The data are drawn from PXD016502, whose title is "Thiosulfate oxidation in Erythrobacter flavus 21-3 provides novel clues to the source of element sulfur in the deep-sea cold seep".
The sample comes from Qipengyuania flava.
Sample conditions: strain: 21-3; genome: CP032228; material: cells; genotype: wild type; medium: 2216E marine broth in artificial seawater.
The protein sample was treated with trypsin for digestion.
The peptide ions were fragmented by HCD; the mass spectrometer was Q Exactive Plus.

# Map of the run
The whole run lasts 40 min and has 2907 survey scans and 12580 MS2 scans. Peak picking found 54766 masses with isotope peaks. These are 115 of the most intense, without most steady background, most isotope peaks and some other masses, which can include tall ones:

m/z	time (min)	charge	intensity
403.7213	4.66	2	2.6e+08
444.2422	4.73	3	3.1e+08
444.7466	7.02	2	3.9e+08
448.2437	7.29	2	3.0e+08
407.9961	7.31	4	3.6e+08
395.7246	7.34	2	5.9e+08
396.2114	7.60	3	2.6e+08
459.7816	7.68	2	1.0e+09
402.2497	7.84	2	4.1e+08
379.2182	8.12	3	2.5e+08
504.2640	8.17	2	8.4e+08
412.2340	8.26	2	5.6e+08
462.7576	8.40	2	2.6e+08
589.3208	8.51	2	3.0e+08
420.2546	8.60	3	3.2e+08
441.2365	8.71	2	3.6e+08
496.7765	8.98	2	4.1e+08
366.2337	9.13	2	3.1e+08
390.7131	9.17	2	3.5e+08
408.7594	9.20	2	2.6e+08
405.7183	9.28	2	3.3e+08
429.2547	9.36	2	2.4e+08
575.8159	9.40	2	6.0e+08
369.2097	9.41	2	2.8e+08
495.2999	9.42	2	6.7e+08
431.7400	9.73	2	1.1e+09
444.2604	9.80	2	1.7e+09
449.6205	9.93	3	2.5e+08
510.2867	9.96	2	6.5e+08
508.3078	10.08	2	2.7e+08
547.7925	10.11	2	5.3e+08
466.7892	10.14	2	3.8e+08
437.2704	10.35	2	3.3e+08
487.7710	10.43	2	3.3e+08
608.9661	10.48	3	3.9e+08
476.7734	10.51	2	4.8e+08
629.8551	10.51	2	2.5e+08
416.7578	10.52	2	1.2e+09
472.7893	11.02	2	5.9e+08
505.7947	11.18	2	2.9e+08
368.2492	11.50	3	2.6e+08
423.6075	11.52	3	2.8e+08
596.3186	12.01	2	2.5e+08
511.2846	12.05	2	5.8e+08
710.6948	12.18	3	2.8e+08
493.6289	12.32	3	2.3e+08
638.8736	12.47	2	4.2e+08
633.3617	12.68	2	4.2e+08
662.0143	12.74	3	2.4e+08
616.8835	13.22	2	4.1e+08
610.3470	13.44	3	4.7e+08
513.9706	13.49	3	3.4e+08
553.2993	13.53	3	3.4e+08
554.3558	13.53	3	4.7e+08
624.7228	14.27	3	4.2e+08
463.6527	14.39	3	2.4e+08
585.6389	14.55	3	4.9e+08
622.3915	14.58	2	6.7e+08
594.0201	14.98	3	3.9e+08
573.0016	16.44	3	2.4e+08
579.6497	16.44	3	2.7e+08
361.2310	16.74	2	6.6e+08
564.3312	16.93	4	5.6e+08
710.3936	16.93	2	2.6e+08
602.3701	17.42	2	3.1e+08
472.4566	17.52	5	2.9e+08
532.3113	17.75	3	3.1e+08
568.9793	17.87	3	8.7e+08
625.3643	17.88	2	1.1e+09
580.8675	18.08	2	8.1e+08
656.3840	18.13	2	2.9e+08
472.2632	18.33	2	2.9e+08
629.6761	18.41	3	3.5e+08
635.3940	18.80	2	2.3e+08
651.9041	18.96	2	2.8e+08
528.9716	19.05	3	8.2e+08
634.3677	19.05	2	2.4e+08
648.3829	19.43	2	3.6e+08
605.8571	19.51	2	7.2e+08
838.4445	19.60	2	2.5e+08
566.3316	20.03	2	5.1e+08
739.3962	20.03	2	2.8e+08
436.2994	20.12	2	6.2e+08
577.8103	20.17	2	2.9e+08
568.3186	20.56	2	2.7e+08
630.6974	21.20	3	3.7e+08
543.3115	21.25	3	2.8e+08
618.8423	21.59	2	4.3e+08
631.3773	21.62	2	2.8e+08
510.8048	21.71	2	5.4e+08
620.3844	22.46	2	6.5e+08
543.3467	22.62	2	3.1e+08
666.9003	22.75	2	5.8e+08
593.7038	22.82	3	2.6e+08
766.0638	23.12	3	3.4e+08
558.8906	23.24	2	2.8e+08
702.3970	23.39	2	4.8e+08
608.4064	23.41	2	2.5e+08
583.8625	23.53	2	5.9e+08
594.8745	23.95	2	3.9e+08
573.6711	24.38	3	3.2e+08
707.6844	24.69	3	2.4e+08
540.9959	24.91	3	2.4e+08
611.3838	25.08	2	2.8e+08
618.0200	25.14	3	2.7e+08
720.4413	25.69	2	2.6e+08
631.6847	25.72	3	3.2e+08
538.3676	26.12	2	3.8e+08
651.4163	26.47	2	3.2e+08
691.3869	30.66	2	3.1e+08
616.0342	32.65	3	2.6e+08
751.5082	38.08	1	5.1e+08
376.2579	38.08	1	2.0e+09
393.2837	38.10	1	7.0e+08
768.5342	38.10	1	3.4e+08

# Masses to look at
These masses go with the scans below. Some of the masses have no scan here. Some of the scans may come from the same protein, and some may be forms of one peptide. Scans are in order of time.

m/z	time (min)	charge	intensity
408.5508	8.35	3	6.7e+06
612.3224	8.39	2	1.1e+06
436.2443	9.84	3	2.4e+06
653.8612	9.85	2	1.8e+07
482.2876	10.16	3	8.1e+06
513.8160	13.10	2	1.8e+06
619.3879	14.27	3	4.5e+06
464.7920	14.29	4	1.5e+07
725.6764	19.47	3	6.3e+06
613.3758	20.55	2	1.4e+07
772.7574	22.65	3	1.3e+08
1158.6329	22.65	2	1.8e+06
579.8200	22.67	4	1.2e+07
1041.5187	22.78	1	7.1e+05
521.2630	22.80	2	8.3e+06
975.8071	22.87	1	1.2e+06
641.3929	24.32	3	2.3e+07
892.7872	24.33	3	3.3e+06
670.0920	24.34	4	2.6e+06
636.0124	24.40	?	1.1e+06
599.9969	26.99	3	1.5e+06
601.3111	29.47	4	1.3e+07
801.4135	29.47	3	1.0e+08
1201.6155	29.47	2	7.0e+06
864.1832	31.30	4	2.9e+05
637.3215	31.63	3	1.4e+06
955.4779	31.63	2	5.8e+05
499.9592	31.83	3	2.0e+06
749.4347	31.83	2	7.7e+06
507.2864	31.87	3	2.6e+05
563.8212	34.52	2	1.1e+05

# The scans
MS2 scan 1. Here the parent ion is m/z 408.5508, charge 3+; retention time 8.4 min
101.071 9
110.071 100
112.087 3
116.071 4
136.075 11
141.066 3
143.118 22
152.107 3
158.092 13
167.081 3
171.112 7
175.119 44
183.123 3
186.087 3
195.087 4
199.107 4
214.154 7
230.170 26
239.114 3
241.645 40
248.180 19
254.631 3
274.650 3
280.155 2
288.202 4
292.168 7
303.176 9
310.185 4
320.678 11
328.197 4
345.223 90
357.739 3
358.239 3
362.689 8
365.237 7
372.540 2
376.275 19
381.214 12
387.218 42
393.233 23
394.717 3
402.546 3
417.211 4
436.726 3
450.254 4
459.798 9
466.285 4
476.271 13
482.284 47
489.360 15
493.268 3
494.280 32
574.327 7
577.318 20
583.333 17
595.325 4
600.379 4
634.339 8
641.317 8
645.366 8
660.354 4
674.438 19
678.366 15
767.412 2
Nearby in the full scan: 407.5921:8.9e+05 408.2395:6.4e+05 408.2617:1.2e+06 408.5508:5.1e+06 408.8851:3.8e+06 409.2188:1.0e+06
First choice: (tmt)-YTM(ox)THGLR - 99%
Matched peaks: {"110.071": "immonium H", "112.087": "immonium R-NH3", "136.075": "immonium Y", "143.118": "int(GL-CO)", "158.092": "y_1-NH3", "171.112": "int(GL)", "175.119": "y_1", "195.087": "int(HG)", "230.170": "cleaved tag", "239.114": "int(TH)", "241.645": "y_4^2", "288.202": "y_2", "292.168": "y_5^2", "328.197": "y_3-NH3", "345.223": "y_3", "365.237": "a_1", "387.218": "prec-CH4SO^3", "393.233": "b_1", "402.546": "prec-H2O^3", "466.285": "a_2", "476.271": "b_2-H2O", "482.284": "y_4", "494.280": "b_2", "577.318": "b_3-CH4SO", "583.333": "y_5", "641.317": "b_3", "678.366": "b_4-CH4SO", "767.412": "y_7-CH4SO"}

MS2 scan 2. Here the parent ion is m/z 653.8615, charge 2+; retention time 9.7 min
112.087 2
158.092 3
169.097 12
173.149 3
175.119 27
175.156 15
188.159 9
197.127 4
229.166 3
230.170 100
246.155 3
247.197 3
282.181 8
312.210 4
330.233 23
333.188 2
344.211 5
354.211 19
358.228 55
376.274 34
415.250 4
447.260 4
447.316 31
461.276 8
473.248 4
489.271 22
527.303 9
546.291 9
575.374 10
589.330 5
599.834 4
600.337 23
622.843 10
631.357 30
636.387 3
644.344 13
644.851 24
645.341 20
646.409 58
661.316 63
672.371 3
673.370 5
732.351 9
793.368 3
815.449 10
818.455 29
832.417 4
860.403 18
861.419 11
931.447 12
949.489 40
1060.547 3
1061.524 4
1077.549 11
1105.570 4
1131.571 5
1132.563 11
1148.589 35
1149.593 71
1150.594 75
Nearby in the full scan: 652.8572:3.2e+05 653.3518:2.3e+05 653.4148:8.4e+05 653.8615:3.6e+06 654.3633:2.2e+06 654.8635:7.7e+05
First choice: (tmt)-QMGDAQAK(tmt) - 99%
Matched peaks: {"230.170": "cleaved tag", "330.233": "a_1", "358.228": "b_1", "376.274": "y_1", "447.316": "y_2", "461.276": "a_2", "489.271": "b_2", "546.291": "b_3", "575.374": "y_3", "644.851": "prec-H2O^2", "645.341": "prec-NH3^2", "646.409": "y_4", "661.316": "b_4", "732.351": "b_5", "818.455": "y_6", "832.417": "a_6", "860.403": "b_6", "931.447": "b_7", "949.489": "y_7"}

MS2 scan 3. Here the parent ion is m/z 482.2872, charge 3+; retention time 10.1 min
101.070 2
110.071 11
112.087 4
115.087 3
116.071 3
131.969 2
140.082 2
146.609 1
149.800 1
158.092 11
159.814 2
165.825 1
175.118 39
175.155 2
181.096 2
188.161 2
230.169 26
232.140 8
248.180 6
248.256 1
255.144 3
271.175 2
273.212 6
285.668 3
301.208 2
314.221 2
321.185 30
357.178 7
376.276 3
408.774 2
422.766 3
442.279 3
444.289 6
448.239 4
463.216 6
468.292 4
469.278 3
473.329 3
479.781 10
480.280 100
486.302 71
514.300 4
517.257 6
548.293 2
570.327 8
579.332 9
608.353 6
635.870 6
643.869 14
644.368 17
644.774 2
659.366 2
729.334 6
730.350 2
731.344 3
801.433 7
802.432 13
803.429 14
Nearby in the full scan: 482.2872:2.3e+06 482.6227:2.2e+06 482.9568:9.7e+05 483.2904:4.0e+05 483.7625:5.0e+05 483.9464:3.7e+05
First choice: (tmt)-AGK(tmt)EDPTLR - 60%
Matched peaks: {"112.087": "immonium R-NH3", "158.092": "y_1-NH3", "175.118": "y_1", "230.169": "cleaved tag", "271.175": "y_2-NH3", "273.212": "a_1", "301.208": "b_1", "357.178": "y_6-NH3^2", "422.766": "b_4^2", "468.292": "y_4-H2O", "469.278": "y_4-NH3", "480.280": "b_5^2", "486.302": "y_4", "570.327": "b_7-H2O^2", "579.332": "b_7^2", "635.870": "b_8^2"}

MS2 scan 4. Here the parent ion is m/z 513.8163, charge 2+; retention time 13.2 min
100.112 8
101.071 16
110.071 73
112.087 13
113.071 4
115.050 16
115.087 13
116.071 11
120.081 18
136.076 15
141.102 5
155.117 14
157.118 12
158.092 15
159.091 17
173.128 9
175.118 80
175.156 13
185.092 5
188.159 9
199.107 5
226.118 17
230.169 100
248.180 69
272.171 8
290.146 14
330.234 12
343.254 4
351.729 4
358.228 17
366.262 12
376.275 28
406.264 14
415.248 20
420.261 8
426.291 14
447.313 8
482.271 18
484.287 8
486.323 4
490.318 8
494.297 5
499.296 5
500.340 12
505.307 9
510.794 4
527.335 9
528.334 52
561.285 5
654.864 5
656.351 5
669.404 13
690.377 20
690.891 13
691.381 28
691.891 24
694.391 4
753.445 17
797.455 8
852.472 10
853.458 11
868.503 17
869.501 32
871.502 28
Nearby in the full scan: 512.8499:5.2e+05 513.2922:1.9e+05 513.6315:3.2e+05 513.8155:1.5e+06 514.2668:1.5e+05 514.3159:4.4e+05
First choice: (tmt)-QGLPQVR - 60%
Matched peaks: {"101.071": "immonium Q", "112.087": "immonium R-NH3", "158.092": "y_1-NH3", "175.118": "y_1", "230.169": "cleaved tag", "330.234": "a_1", "358.228": "b_1", "415.248": "b_2", "482.271": "y_4-NH3", "499.296": "y_4", "500.340": "a_3", "505.307": "prec-NH3^2", "528.334": "b_3", "669.404": "y_6", "753.445": "b_5"}

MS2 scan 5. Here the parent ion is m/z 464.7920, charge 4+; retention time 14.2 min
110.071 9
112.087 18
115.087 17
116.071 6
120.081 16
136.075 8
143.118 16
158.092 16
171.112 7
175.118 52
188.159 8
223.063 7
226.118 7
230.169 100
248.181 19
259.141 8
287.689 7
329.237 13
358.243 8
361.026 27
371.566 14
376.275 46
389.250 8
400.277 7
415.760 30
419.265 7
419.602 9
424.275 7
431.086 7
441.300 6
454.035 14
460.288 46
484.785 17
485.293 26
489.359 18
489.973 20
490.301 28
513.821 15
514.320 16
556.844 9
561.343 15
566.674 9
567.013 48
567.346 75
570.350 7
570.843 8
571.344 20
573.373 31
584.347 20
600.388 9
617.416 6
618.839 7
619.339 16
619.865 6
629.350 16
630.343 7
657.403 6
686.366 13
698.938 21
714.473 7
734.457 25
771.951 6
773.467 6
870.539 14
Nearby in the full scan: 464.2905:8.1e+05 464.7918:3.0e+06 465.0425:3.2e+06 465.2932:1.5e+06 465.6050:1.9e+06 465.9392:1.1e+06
First choice: (tmt)-QK(tmt)DRPTVLALTR - 99%
Matched peaks: {"112.087": "immonium R-NH3", "158.092": "y_1-NH3", "175.118": "y_1", "230.169": "cleaved tag", "259.141": "y_2-NH3", "358.243": "b_2^2", "389.250": "y_3", "415.760": "b_3^2", "460.288": "y_4", "485.293": "b_4-NH3^2", "489.973": "b_9^3", "513.821": "y_9^2", "514.320": "y_9^2 isotope", "561.343": "b_11^3", "571.344": "y_10^2", "573.373": "y_5", "584.347": "b_6-NH3^2", "698.938": "b_8^2", "734.457": "b_9^2", "870.539": "y_8"}

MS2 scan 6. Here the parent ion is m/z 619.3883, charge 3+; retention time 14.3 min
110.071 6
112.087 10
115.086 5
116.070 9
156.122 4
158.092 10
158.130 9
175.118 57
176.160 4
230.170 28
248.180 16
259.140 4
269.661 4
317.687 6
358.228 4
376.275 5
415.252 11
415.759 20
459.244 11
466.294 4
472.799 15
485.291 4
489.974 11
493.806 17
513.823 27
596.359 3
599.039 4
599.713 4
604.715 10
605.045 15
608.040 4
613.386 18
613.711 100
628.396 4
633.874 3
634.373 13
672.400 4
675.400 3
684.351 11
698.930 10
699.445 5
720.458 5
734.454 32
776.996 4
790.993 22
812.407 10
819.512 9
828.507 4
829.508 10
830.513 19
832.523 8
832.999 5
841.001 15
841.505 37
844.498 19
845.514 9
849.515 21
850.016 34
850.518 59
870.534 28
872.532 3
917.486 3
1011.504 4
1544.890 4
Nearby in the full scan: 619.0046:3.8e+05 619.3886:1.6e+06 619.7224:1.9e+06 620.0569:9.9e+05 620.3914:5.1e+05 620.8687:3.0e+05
The same neutral mass as scan 5, at another charge and at about the same time. Shared peaks include scan 5's b_3^2, b_8^2, b_9^2, y_1, y_8 and y_9^2.
First choice: (tmt)-QK(tmt)DRPTVLALTR - 98%
Matched peaks: {"112.087": "immonium R-NH3", "158.092": "y_1-NH3", "175.118": "y_1", "230.170": "cleaved tag", "259.140": "y_2-NH3", "358.228": "b_1", "415.759": "b_3^2", "485.291": "b_4-NH3^2", "493.806": "b_4^2", "513.823": "y_9^2", "613.386": "prec-H2O^3", "613.711": "prec-NH3^3", "633.874": "b_7-NH3^2", "698.930": "b_8^2", "734.454": "b_9^2", "790.993": "b_10^2", "830.513": "b_3", "832.523": "b_11-H2O^2", "832.999": "b_11-NH3^2", "870.534": "y_8"}

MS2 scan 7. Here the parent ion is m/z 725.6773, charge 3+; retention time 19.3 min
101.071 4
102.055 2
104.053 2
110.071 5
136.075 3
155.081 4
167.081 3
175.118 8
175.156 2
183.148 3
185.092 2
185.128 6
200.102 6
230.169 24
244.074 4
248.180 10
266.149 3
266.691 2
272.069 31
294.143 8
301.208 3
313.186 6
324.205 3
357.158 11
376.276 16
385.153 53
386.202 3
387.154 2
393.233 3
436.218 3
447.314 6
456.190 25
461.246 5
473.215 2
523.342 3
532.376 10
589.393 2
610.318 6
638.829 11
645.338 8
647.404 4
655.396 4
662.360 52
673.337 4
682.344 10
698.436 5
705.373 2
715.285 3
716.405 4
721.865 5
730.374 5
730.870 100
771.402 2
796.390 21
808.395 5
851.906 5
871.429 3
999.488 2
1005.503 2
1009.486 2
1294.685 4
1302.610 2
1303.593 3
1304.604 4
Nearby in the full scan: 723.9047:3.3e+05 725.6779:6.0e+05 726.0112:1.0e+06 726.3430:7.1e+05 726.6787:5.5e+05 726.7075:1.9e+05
First choice: unidentified

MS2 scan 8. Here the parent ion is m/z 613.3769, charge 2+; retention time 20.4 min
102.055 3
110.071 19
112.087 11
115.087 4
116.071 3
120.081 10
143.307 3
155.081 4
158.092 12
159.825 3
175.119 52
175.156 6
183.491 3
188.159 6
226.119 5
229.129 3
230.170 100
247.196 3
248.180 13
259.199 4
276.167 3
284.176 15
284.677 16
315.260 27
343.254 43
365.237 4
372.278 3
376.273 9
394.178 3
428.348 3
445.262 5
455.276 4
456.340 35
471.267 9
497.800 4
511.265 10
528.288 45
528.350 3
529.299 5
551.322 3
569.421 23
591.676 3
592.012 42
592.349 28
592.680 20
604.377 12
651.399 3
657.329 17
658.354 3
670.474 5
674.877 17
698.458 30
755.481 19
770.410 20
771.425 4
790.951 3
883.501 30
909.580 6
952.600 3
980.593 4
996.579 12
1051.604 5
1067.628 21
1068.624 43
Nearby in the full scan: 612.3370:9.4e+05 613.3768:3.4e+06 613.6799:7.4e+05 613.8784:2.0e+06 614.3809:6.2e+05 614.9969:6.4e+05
First choice: (tmt)-LLIEGPGAAR - 99%
Matched peaks: {"102.055": "immonium E", "112.087": "immonium R-NH3", "155.081": "int(GP)", "158.092": "y_1-NH3", "175.119": "y_1", "226.119": "int(PGA)", "229.129": "y_2-NH3", "230.170": "cleaved tag", "315.260": "a_1", "343.254": "b_1", "428.348": "a_2", "456.340": "b_2", "471.267": "y_5", "511.265": "y_6-NH3", "528.288": "y_6", "569.421": "b_3", "604.377": "prec-H2O^2", "657.329": "y_7", "698.458": "b_4", "755.481": "b_5", "770.410": "y_8", "883.501": "y_9", "952.600": "a_8", "980.593": "b_8"}

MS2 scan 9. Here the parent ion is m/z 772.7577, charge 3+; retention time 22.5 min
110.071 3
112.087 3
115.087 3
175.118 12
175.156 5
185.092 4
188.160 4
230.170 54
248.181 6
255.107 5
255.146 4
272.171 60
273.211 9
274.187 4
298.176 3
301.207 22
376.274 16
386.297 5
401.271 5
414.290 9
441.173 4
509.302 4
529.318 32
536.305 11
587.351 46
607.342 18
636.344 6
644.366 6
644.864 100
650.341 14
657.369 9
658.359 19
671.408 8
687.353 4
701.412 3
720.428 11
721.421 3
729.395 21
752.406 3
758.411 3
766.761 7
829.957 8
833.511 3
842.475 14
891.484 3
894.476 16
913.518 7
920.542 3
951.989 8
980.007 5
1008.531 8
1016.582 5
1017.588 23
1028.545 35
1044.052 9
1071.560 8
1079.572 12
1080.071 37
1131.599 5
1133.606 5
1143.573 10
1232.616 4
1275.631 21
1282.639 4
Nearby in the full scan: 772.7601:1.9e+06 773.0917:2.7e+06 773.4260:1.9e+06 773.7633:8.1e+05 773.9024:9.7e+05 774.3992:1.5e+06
First choice: (tmt)-AIDEAIADDRPSLIAC(cam)K(tmt) - 99%
Matched peaks: {"112.087": "immonium R-NH3", "185.092": "int(PS)", "230.170": "cleaved tag", "273.211": "a_1", "298.176": "int(PSL)", "301.207": "b_1", "376.274": "y_1", "386.297": "a_2", "414.290": "b_2", "509.302": "y_7^2", "529.318": "b_3", "536.305": "y_2", "587.351": "y_8^2", "607.342": "y_3", "636.344": "y_9-NH3^2", "644.864": "y_9^2", "650.341": "b_10^2", "658.359": "b_4", "720.428": "y_4", "729.395": "b_5", "829.957": "y_13^2", "833.511": "y_5", "842.475": "b_6", "894.476": "y_14^2", "913.518": "b_7", "920.542": "y_6", "951.989": "y_15^2", "1008.531": "y_16^2", "1017.588": "y_7", "1028.545": "b_8", "1143.573": "b_9", "1282.639": "b_10-NH3"}

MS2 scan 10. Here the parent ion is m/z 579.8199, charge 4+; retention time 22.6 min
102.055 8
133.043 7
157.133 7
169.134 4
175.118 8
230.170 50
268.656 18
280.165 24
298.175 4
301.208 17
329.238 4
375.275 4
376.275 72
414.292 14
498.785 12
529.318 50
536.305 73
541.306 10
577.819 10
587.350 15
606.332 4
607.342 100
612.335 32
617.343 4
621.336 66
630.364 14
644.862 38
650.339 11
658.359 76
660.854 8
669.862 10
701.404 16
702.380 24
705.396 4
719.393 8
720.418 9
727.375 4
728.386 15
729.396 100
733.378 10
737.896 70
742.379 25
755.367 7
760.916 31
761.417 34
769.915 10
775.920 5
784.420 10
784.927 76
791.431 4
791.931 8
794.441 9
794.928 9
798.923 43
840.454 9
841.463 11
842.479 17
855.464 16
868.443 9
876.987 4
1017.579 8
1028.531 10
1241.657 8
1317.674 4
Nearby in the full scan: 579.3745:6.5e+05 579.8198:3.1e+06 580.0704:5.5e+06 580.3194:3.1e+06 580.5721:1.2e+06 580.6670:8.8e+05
Same neutral mass as scan 9, at another charge and at about the same time. The peaks in common include scan 9's b_6, b_10^2, y_1, y_2, y_3, y_4, y_8^2 and y_9^2.
First choice: (tmt)-AIDEAIADDRPSLIAC(cam)K(tmt) - 99%
Matched peaks: {"102.055": "immonium E", "133.043": "immonium C(cam)", "230.170": "cleaved tag", "268.656": "y_2^2", "280.165": "int(PSL-H2O)", "298.175": "int(PSL)", "301.208": "b_1", "376.275": "y_1", "414.292": "b_2", "529.318": "b_3", "536.305": "y_2", "587.350": "y_8^2", "607.342": "y_3", "630.364": "a_4", "644.862": "y_9^2", "650.339": "b_10^2", "658.359": "b_4", "701.404": "a_5", "702.380": "y_10^2", "720.418": "y_4", "729.396": "b_5", "733.378": "b_12-H2O^2", "737.896": "y_11^2", "742.379": "b_12^2", "794.441": "y_12^2", "798.923": "b_13^2", "842.479": "b_6", "855.464": "b_14^2"}

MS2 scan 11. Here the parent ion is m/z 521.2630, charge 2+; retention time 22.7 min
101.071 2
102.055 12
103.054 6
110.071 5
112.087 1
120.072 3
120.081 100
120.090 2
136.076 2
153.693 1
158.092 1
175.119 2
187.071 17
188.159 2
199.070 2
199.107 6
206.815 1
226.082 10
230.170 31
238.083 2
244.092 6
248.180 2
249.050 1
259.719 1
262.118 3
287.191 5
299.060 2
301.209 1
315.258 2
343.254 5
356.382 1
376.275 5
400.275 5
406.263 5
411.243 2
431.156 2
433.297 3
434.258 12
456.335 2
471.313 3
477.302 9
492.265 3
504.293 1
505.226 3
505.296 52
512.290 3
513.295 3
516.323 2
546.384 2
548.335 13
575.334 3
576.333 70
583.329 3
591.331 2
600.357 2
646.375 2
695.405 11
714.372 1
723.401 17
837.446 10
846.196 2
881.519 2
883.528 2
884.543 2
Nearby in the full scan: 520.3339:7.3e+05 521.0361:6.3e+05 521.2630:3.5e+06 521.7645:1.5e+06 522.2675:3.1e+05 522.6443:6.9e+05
First choice: (tmt)-GFAAFNEG - 95%
Matched peaks: {"102.055": "immonium E", "120.081": "immonium F", "187.071": "y_2-H2O", "226.082": "int(NE-H2O)", "230.170": "cleaved tag", "244.092": "int(NE)", "262.118": "int(FN)", "287.191": "b_1", "406.263": "a_2", "434.258": "b_2", "477.302": "a_3", "505.296": "b_3", "548.335": "a_4", "576.333": "b_4", "695.405": "a_5", "723.401": "b_5", "837.446": "b_6"}

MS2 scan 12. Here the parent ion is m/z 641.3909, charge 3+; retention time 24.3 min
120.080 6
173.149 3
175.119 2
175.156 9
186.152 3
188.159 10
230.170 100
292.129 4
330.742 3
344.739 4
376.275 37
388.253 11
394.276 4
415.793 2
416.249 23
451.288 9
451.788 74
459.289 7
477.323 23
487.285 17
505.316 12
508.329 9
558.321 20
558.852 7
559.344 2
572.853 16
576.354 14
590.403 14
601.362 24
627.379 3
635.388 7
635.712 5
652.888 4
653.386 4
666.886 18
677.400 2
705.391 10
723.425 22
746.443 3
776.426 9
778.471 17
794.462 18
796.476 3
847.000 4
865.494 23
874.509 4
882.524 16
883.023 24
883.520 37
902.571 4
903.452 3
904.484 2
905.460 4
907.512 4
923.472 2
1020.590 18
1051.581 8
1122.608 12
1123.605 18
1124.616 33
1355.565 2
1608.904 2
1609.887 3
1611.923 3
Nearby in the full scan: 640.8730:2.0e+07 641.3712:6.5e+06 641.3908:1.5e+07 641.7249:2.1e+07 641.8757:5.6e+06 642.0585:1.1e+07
First choice: (tmt)-TK(tmt)VDLEGMLTK(tmt) - 99%
Matched peaks: {"230.170": "cleaved tag", "344.739": "b_2^2", "376.275": "y_1", "394.276": "b_3^2", "451.788": "b_4^2", "477.323": "y_2", "508.329": "b_5^2", "572.853": "b_6^2", "590.403": "y_3", "601.362": "b_7^2", "635.388": "prec-H2O^3", "635.712": "prec-NH3^3", "666.886": "b_8^2", "723.425": "b_9^2", "778.471": "y_5", "796.476": "y_10^2", "902.571": "b_4", "907.512": "y_6", "1020.590": "y_7"}
Apparently also in the isolation window: (tmt)-WAAFAEK(tmt), charge 2, m/z 640.87; its peaks: b_2 487.285, y_2 505.316, b_3 558.321, y_3 576.354, b_4 705.391, b_5 776.426, y_5 794.462, y_6 865.494

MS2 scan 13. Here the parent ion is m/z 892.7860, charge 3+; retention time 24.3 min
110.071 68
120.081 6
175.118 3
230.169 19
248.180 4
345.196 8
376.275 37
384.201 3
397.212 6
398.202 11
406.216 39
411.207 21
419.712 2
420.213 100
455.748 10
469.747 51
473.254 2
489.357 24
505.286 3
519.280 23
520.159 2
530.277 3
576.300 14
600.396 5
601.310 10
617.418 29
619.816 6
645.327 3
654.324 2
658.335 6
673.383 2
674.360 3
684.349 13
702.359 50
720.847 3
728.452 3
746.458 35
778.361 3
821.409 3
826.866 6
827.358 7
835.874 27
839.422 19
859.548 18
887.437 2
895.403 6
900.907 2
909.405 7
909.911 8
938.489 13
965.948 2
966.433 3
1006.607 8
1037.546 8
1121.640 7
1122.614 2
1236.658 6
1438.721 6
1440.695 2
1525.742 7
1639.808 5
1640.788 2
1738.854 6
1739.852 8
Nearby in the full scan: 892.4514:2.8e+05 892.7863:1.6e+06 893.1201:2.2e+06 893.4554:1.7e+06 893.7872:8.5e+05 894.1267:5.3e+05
First choice: (tmt)-DQGATHVVNSSDDDFLEQLK(tmt) - 99%
Matched peaks: {"110.071": "immonium H", "120.081": "immonium F", "230.169": "cleaved tag", "345.196": "b_1", "376.275": "y_1", "411.207": "b_6-H2O^2", "420.213": "b_6^2", "469.747": "b_7^2", "473.254": "b_2", "489.357": "y_2", "519.280": "b_8^2", "530.277": "b_3", "576.300": "b_9^2", "600.396": "y_3-NH3", "601.310": "b_4", "617.418": "y_3", "619.816": "b_10^2", "654.324": "b_11-H2O^2", "674.360": "a_5", "684.349": "b_5-H2O", "702.359": "b_5", "720.847": "b_12^2", "728.452": "y_4-H2O", "746.458": "y_4", "778.361": "b_13^2", "821.409": "b_6-H2O", "826.866": "b_14-H2O^2", "827.358": "b_14-NH3^2", "835.874": "b_14^2", "839.422": "b_6", "859.548": "y_5", "909.405": "b_15^2", "909.911": "b_15^2 isotope", "938.489": "b_7", "965.948": "b_16^2", "1006.607": "y_6", "1037.546": "b_8", "1121.640": "y_7", "1236.658": "y_8", "1438.721": "y_10", "1440.695": "b_12", "1525.742": "y_11", "1639.808": "y_12", "1738.854": "y_13", "1739.852": "y_13 isotope"}

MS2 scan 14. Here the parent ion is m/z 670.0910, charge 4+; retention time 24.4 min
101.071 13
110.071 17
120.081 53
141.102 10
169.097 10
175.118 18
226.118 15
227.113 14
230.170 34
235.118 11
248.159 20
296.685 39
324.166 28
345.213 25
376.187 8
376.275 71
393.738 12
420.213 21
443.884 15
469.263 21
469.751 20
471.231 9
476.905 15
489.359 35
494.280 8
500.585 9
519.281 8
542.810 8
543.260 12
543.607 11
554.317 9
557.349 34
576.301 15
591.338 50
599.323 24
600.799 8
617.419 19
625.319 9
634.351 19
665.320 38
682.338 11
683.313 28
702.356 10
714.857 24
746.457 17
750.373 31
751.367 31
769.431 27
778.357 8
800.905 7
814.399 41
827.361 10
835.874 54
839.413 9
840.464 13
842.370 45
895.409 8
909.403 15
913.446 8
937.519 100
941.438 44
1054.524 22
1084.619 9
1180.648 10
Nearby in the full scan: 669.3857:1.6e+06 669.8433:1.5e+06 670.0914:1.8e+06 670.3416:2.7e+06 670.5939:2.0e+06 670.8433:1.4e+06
First choice: (tmt)-DQGATHVVNSSDDDFLEQLK(tmt) picked at isotope +1 - 99%
Matched peaks: {"101.071": "immonium Q", "110.071": "immonium H", "120.081": "immonium F", "230.170": "cleaved tag", "376.187": "int(DFL)", "376.275": "y_1", "420.213": "b_6^2", "469.751": "b_7^2", "489.359": "y_2", "519.281": "b_8^2", "576.301": "b_9^2", "617.419": "y_3", "702.356": "b_5", "746.457": "y_4", "778.357": "b_13^2", "827.361": "b_14-NH3^2", "835.874": "b_14^2", "839.413": "b_6", "909.403": "b_15^2"}

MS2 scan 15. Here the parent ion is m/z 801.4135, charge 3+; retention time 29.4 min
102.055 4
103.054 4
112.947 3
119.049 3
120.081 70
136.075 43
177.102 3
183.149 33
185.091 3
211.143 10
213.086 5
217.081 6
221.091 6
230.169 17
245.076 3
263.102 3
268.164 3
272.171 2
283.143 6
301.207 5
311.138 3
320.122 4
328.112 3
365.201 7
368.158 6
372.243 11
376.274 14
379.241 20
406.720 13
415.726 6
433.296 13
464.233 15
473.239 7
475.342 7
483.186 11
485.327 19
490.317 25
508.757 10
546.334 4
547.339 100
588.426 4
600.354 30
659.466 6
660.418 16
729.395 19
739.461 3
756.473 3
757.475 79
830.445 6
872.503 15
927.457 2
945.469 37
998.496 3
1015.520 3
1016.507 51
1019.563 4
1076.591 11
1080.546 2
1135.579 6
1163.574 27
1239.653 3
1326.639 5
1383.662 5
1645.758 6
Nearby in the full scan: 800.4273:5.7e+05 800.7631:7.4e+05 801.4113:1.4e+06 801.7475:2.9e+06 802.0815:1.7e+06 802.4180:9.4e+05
First choice: (tmt)-AAIDETDAFYGFDPIGGGK(tmt) - 99%
Matched peaks: {"102.055": "immonium E", "120.081": "immonium F", "136.075": "immonium Y", "183.149": "int(PI-CO)", "185.091": "int(DP-CO)", "211.143": "int(PI)", "213.086": "int(DP)", "217.081": "int(TD)", "221.091": "int(YG)", "230.169": "cleaved tag", "245.076": "int(DE)", "263.102": "int(FD)", "268.164": "int(PIG)", "283.143": "int(FY-CO)", "301.207": "b_1", "311.138": "int(FY)", "320.122": "int(GFD)", "368.158": "int(FYG)", "372.243": "b_2", "376.274": "y_1", "379.241": "y_6^2", "433.296": "y_2", "473.239": "int(FDPI)", "483.186": "int(YGFD)", "485.327": "b_3", "490.317": "y_3", "547.339": "y_4", "600.354": "b_4", "660.418": "y_5", "729.395": "b_5", "757.475": "y_6", "830.445": "b_6", "872.503": "y_7", "927.457": "b_7-H2O", "945.469": "b_7", "998.496": "b_8-H2O", "1016.507": "b_8", "1019.563": "y_8", "1076.591": "y_9", "1135.579": "a_9", "1163.574": "b_9", "1239.653": "y_10", "1326.639": "b_10", "1383.662": "b_11", "1645.758": "b_13"}

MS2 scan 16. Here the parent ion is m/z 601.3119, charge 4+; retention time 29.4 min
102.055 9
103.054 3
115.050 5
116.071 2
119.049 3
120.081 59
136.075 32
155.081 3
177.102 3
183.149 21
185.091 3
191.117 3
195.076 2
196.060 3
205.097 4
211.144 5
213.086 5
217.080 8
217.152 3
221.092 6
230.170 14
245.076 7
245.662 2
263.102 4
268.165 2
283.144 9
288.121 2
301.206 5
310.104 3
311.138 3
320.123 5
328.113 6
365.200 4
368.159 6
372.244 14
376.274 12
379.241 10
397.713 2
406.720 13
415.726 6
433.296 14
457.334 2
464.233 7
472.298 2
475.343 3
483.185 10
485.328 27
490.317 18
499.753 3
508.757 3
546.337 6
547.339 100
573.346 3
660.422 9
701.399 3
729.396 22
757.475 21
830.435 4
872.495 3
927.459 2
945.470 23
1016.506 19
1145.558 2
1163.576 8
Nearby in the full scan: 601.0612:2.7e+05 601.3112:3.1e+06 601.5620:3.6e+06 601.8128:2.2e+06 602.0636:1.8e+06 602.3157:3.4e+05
The same neutral mass as scan 15, in a different charge state and at about the same time. Recurring here: scan 15's y_1, y_2, y_3, y_4, y_5, y_6, y_6^2 and y_7.
First choice: (tmt)-AAIDETDAFYGFDPIGGGK(tmt) - 99%
Matched peaks: {"102.055": "immonium E", "115.050": "int(GG)", "120.081": "immonium F", "136.075": "immonium Y", "177.102": "int(GF-CO)", "183.149": "int(PI-CO)", "185.091": "int(DP-CO)", "205.097": "int(GF)", "211.144": "int(PI)", "213.086": "int(DP)", "217.080": "int(TD)", "217.152": "y_2^2", "221.092": "int(YG)", "230.170": "cleaved tag", "245.076": "int(DE)", "245.662": "y_3^2", "263.102": "int(FD)", "268.165": "int(PIG)", "283.144": "int(FY-CO)", "288.121": "int(TDA)", "301.206": "b_1", "311.138": "int(FY)", "320.123": "int(GFD)", "368.159": "int(FYG)", "372.244": "b_2", "376.274": "y_1", "379.241": "y_6^2", "433.296": "y_2", "457.334": "a_3", "483.185": "int(YGFD)", "485.328": "b_3", "490.317": "y_3", "547.339": "y_4", "660.422": "y_5", "701.399": "a_5", "729.396": "b_5", "757.475": "y_6", "872.495": "y_7", "927.459": "b_7-H2O", "945.470": "b_7", "1016.506": "b_8", "1145.558": "b_9-H2O", "1163.576": "b_9"}

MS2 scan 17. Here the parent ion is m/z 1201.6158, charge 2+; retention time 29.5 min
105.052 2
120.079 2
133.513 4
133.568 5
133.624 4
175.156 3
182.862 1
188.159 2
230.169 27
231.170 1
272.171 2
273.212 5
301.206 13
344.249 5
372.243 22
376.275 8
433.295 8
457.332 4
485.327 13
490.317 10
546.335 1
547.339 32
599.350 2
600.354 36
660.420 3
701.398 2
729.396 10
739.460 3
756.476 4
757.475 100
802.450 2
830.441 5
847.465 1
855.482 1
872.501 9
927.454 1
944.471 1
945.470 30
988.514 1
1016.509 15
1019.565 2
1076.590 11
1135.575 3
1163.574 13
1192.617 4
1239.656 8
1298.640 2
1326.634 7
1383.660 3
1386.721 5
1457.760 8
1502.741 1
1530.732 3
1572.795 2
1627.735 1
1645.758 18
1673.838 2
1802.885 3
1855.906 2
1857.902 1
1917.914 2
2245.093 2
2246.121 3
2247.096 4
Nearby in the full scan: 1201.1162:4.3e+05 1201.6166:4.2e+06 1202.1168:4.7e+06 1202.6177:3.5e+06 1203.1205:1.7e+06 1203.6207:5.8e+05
The same neutral mass as scan 16, in a different charge state and at about the same time. Shared peaks include scan 16's b_9, y_1, y_2, y_3, y_4, y_5, y_6 and y_7.
First choice: (tmt)-AAIDETDAFYGFDPIGGGK(tmt) - 99%
Matched peaks: {"120.079": "immonium F", "230.169": "cleaved tag", "273.212": "a_1", "301.206": "b_1", "344.249": "a_2", "372.243": "b_2", "376.275": "y_1", "433.295": "y_2", "457.332": "a_3", "485.327": "b_3", "490.317": "y_3", "547.339": "y_4", "600.354": "b_4", "660.420": "y_5", "701.398": "a_5", "729.396": "b_5", "757.475": "y_6", "802.450": "a_6", "830.441": "b_6", "855.482": "y_7-NH3", "872.501": "y_7", "927.454": "b_7-H2O", "945.470": "b_7", "988.514": "a_8", "1016.509": "b_8", "1019.565": "y_8", "1076.590": "y_9", "1135.575": "a_9", "1163.574": "b_9", "1192.617": "prec-H2O^2", "1239.656": "y_10", "1298.640": "a_10", "1326.634": "b_10", "1383.660": "b_11", "1386.721": "y_11", "1457.760": "y_12", "1502.741": "a_12", "1530.732": "b_12", "1572.795": "y_13", "1627.735": "b_13-H2O", "1645.758": "b_13", "1673.838": "y_14", "1802.885": "y_15", "1855.906": "b_15", "1917.914": "y_16"}

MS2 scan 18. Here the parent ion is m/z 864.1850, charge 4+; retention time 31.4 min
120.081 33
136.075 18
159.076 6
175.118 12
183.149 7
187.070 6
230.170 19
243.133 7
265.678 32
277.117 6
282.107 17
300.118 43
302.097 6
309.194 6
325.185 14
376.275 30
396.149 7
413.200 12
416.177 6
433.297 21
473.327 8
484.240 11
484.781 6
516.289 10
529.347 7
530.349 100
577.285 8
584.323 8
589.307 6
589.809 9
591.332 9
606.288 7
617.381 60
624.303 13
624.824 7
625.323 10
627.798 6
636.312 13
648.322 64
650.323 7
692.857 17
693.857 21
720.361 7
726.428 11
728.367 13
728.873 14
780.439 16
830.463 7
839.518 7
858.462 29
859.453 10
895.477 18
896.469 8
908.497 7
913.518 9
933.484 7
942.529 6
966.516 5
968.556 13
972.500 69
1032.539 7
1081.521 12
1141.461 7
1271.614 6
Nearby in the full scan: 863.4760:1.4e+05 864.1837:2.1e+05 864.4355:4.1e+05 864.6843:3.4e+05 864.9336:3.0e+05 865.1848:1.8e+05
First choice: (tmt)-M(ox)EAAPINPSDLAILTGAADFEN(deam)ADYSPGK(tmt) - 50%; else (tmt)-M(ox)EAAPINPSDLAILTGAADFENADYSPGK(tmt) picked at isotope +1 - 35%
A deamidated peptide is hard to tell from a heavier isotope of the unmodified one.
Matched peaks (first sequence): {"120.081": "immonium F", "136.075": "immonium Y", "159.076": "int(TG)", "187.070": "int(AD)", "230.170": "cleaved tag", "265.678": "y_3^2", "277.117": "int(FE)", "282.107": "int(PSD-H2O)", "300.118": "int(PSD)", "302.097": "int(N(deam)AD)", "309.194": "y_4^2", "325.185": "int(PIN)", "376.275": "y_1", "413.200": "int(PSDL)", "433.297": "y_2", "484.240": "int(PSDLA)", "530.349": "y_3", "577.285": "b_3", "584.323": "b_4-CH4SO", "617.381": "y_4", "648.322": "b_4", "780.439": "y_5", "830.463": "a_6", "858.462": "b_6", "895.477": "y_6", "908.497": "b_7-CH4SO", "966.516": "y_7", "972.500": "b_7", "1271.614": "b_10"}

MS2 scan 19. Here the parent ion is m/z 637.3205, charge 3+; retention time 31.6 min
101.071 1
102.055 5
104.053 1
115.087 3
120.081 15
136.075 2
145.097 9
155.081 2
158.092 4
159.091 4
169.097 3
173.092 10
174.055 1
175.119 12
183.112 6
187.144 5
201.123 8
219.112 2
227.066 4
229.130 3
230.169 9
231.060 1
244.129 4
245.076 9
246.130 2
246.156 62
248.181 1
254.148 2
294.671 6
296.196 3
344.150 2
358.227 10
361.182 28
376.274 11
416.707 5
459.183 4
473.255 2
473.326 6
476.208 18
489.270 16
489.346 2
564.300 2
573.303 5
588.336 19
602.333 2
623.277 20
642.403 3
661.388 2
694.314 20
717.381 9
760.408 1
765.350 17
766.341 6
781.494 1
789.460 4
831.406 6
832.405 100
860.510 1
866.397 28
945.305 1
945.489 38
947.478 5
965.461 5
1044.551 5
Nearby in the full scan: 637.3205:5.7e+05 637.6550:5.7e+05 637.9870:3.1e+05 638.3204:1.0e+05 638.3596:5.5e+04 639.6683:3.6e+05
First choice: (tmt)-QMVEDLVTAAFN(deam)DAR - 99%
Matched peaks: {"101.071": "immonium Q", "102.055": "immonium E", "104.053": "immonium M", "120.081": "immonium F", "145.097": "int(TA-CO)", "155.081": "int(TA-H2O)", "158.092": "y_1-NH3", "173.092": "int(TA)", "175.119": "y_1", "183.112": "int(VT-H2O)", "201.123": "int(VT)", "219.112": "int(AF)", "227.066": "int(ED-H2O)", "229.130": "y_2-NH3", "230.169": "cleaved tag", "231.060": "int(N(deam)D)", "244.129": "int(TAA)", "245.076": "int(ED)", "246.156": "y_2", "358.227": "b_1", "361.182": "y_3", "459.183": "y_4-NH3", "476.208": "y_4", "489.270": "b_2", "588.336": "b_3", "623.277": "y_5", "694.314": "y_6", "717.381": "b_4", "765.350": "y_7", "832.405": "b_5", "866.397": "y_8", "945.489": "b_6", "965.461": "y_9", "1044.551": "b_7"}

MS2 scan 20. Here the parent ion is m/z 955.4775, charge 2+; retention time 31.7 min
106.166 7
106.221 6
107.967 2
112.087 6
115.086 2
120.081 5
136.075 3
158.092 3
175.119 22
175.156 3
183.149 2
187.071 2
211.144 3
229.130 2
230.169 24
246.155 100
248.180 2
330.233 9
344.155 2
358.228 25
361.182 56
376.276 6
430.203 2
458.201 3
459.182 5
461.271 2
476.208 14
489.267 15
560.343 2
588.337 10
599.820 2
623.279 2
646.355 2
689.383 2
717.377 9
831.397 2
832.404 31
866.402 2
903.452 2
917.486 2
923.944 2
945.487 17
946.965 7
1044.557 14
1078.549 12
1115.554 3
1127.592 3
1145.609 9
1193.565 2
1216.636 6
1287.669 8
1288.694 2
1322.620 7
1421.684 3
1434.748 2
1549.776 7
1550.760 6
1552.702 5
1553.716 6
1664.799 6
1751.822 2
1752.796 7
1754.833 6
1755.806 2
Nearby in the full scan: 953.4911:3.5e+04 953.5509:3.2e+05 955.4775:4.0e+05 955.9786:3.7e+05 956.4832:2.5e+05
Same neutral mass as scan 19, at another charge and at about the same time. The peaks in common include scan 19's b_6, b_7, y_1, y_2, y_3, y_4, y_5 and y_8.
First choice: (tmt)-QMVEDLVTAAFN(deam)DAR - 99%
Matched peaks: {"112.087": "immonium R-NH3", "120.081": "immonium F", "158.092": "y_1-NH3", "175.119": "y_1", "187.071": "int(DA)", "229.130": "y_2-NH3", "230.169": "cleaved tag", "246.155": "y_2", "330.233": "a_1", "344.155": "y_3-NH3", "358.228": "b_1", "361.182": "y_3", "458.201": "y_4-H2O", "459.182": "y_4-NH3", "461.271": "a_2", "476.208": "y_4", "489.267": "b_2", "560.343": "a_3", "588.337": "b_3", "623.279": "y_5", "689.383": "a_4", "717.377": "b_4", "832.404": "b_5", "866.402": "y_8", "945.487": "b_6", "946.965": "prec-NH3^2", "1044.557": "b_7", "1078.549": "y_10", "1127.592": "b_8-H2O", "1145.609": "b_8", "1193.565": "y_11", "1216.636": "b_9", "1287.669": "b_10", "1322.620": "y_12", "1421.684": "y_13", "1434.748": "b_11", "1549.776": "b_12", "1664.799": "b_13"}

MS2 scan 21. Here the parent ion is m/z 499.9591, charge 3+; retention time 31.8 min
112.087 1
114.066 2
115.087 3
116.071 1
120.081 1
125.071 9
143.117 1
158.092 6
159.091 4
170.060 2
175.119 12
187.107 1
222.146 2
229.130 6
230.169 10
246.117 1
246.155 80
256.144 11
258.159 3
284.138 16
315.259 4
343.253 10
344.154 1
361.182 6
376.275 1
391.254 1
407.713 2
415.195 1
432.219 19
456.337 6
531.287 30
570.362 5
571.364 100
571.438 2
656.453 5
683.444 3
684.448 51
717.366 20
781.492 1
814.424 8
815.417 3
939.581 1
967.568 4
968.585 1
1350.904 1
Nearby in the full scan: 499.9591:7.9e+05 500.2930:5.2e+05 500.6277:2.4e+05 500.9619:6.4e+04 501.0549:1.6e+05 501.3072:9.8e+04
First choice: (tmt)-LLDLPWVADAR - 99%
Matched peaks: {"112.087": "immonium R-NH3", "158.092": "y_1-NH3", "159.091": "immonium W", "175.119": "y_1", "229.130": "y_2-NH3", "230.169": "cleaved tag", "246.155": "y_2", "256.144": "int(PW-CO)", "284.138": "int(PW)", "315.259": "a_1", "343.253": "b_1", "344.154": "y_3-NH3", "361.182": "y_3", "407.713": "y_7^2", "415.195": "y_4-NH3", "432.219": "y_4", "456.337": "b_2", "531.287": "y_5", "571.364": "b_3", "656.453": "a_4", "684.448": "b_4", "717.366": "y_6", "814.424": "y_7"}

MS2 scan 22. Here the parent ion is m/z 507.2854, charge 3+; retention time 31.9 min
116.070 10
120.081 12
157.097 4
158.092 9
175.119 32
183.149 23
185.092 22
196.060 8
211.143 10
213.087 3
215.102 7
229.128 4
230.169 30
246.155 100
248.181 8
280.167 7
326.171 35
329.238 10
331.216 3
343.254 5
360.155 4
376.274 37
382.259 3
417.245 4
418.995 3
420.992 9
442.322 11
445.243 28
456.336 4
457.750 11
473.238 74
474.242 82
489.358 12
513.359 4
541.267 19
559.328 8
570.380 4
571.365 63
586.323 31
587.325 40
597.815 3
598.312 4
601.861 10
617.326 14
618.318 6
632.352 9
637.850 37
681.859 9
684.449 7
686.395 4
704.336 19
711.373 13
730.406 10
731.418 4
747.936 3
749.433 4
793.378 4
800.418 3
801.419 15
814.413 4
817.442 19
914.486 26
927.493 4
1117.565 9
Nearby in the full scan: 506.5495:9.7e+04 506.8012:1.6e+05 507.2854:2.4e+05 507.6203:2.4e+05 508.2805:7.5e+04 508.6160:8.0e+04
Relative to scan 21, this peptide measures about 21.98 Da heavier. Shared peaks include that scan's b_1, b_2, b_3, b_4, y_1 and y_2.
First choice: (tmt)-LLDLPWVADAR with a sodium ion in place of a proton (+21.982 Da) (unlocalised) - 80%
Matched peaks: {"158.092": "y_1-NH3", "175.119": "y_1", "229.128": "y_2-NH3", "230.169": "cleaved tag", "246.155": "y_2", "326.171": "int(DLP)", "343.254": "b_1", "456.336": "b_2", "571.365": "b_3", "684.449": "b_4"}

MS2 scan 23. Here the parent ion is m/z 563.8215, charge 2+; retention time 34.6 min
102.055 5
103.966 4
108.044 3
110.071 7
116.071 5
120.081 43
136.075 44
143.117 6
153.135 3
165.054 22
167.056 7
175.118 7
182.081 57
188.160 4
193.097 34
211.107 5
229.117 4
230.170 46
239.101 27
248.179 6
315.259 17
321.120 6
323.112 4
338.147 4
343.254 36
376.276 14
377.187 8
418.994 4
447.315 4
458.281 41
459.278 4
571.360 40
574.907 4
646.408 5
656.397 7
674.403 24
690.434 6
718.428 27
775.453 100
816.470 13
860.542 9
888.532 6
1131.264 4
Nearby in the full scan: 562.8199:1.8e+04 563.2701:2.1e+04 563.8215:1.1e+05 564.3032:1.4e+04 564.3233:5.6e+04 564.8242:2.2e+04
First choice: (tmt)-LDLFGIGY - 99%
Matched peaks: {"120.081": "immonium F", "136.075": "immonium Y", "182.081": "y_1", "229.117": "int(DL)", "230.170": "cleaved tag", "239.101": "y_2", "315.259": "a_1", "343.254": "b_1", "458.281": "b_2", "571.360": "b_3", "690.434": "a_4", "718.428": "b_4", "775.453": "b_5", "860.542": "a_6", "888.532": "b_6"}

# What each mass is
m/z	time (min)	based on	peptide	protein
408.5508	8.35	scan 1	(tmt)-YTM(ox)THGLR	tktA
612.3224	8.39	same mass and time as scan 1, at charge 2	(tmt)-YTM(ox)THGLR	tktA
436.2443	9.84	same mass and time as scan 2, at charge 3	(tmt)-QMGDAQAK(tmt)	Nucleoid-associated protein D0Y83_08465 (A0A222EV54)
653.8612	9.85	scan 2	(tmt)-QMGDAQAK(tmt)	Nucleoid-associated protein D0Y83_08465 (A0A222EV54)
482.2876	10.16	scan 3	(tmt)-AGK(tmt)EDPTLR (uncertain)	metC, if the peptide is right
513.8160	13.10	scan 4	(tmt)-QGLPQVR (uncertain)	tktA, if the peptide is right
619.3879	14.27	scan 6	(tmt)-QK(tmt)DRPTVLALTR	tktA
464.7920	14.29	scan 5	(tmt)-QK(tmt)DRPTVLALTR	tktA
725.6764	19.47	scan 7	not assigned	-
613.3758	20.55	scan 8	(tmt)-LLIEGPGAAR	ftsQ
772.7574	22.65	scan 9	(tmt)-AIDEAIADDRPSLIAC(cam)K(tmt)	tktA
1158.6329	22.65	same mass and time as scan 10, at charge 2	(tmt)-AIDEAIADDRPSLIAC(cam)K(tmt)	tktA
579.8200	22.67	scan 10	(tmt)-AIDEAIADDRPSLIAC(cam)K(tmt)	tktA
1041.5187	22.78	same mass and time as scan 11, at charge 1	(tmt)-GFAAFNEG	metC
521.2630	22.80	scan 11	(tmt)-GFAAFNEG	metC
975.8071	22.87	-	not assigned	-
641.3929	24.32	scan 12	(tmt)-TK(tmt)VDLEGMLTK(tmt)	NADH oxidoreductase (A0A3T1CH25)
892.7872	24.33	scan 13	(tmt)-DQGATHVVNSSDDDFLEQLK(tmt)	NADH oxidoreductase (A0A3T1CH25)
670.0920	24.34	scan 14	(tmt)-DQGATHVVNSSDDDFLEQLK(tmt) picked at isotope +1	NADH oxidoreductase (A0A3T1CH25)
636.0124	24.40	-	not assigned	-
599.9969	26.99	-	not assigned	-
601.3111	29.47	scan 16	(tmt)-AAIDETDAFYGFDPIGGGK(tmt)	NADH oxidoreductase (A0A3T1CH25)
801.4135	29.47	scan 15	(tmt)-AAIDETDAFYGFDPIGGGK(tmt)	NADH oxidoreductase (A0A3T1CH25)
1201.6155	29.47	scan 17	(tmt)-AAIDETDAFYGFDPIGGGK(tmt)	NADH oxidoreductase (A0A3T1CH25)
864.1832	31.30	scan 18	(tmt)-M(ox)EAAPINPSDLAILTGAADFEN(deam)ADYSPGK(tmt) (uncertain)	NADH oxidoreductase (A0A3T1CH25)
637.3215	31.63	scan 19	(tmt)-QMVEDLVTAAFN(deam)DAR	Nucleoid-associated protein D0Y83_08465 (A0A222EV54)
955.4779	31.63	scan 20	(tmt)-QMVEDLVTAAFN(deam)DAR	Nucleoid-associated protein D0Y83_08465 (A0A222EV54)
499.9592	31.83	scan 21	(tmt)-LLDLPWVADAR	ftsQ
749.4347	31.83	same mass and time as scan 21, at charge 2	(tmt)-LLDLPWVADAR	ftsQ
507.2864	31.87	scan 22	(tmt)-LLDLPWVADAR plus a sodium ion in place of a proton (+21.982 Da), site not determined (uncertain)	ftsQ, if the peptide is right
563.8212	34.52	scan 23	(tmt)-LDLFGIGY	metC

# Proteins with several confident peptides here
- Scans 1, 5, 6, 9 and 10: 3 peptides of Transketolase (tktA, A0A3T1CI84, Qipengyuania flava). These scans cover residues 228-244, 504-515 and 620-627 of its 663 residues. Scan 4 may belong here too.
- Scans 2, 19 and 20: 2 peptides of Nucleoid-associated protein D0Y83_08465 (D0Y83_08465, A0A222EV54, Qipengyuania flava). These scans cover residues 20-27 and 68-82 of its 111 residues.
- Scans 8 and 21: 2 peptides of Cell division protein FtsQ (ftsQ, A0A3T1CH02, Qipengyuania flava). These scans cover residues 133-143 and 193-202 of its 302 residues. Scan 22 may belong here too.
- Scans 11 and 23: 2 peptides of Cystathionine beta-lyase (metC, A0A5P6NE47, Qipengyuania flava). These scans cover residues 334-341 and 396-403 of its 403 residues. Scan 3 may belong here too.
- Scans 12, 13, 14, 15, 16, 17 and 18: 4 peptides of NADH oxidoreductase (EKJ_11340, A0A3T1CH25, Qipengyuania flava). These scans cover residues 41-69, 211-249 and 341-351 of its 372 residues.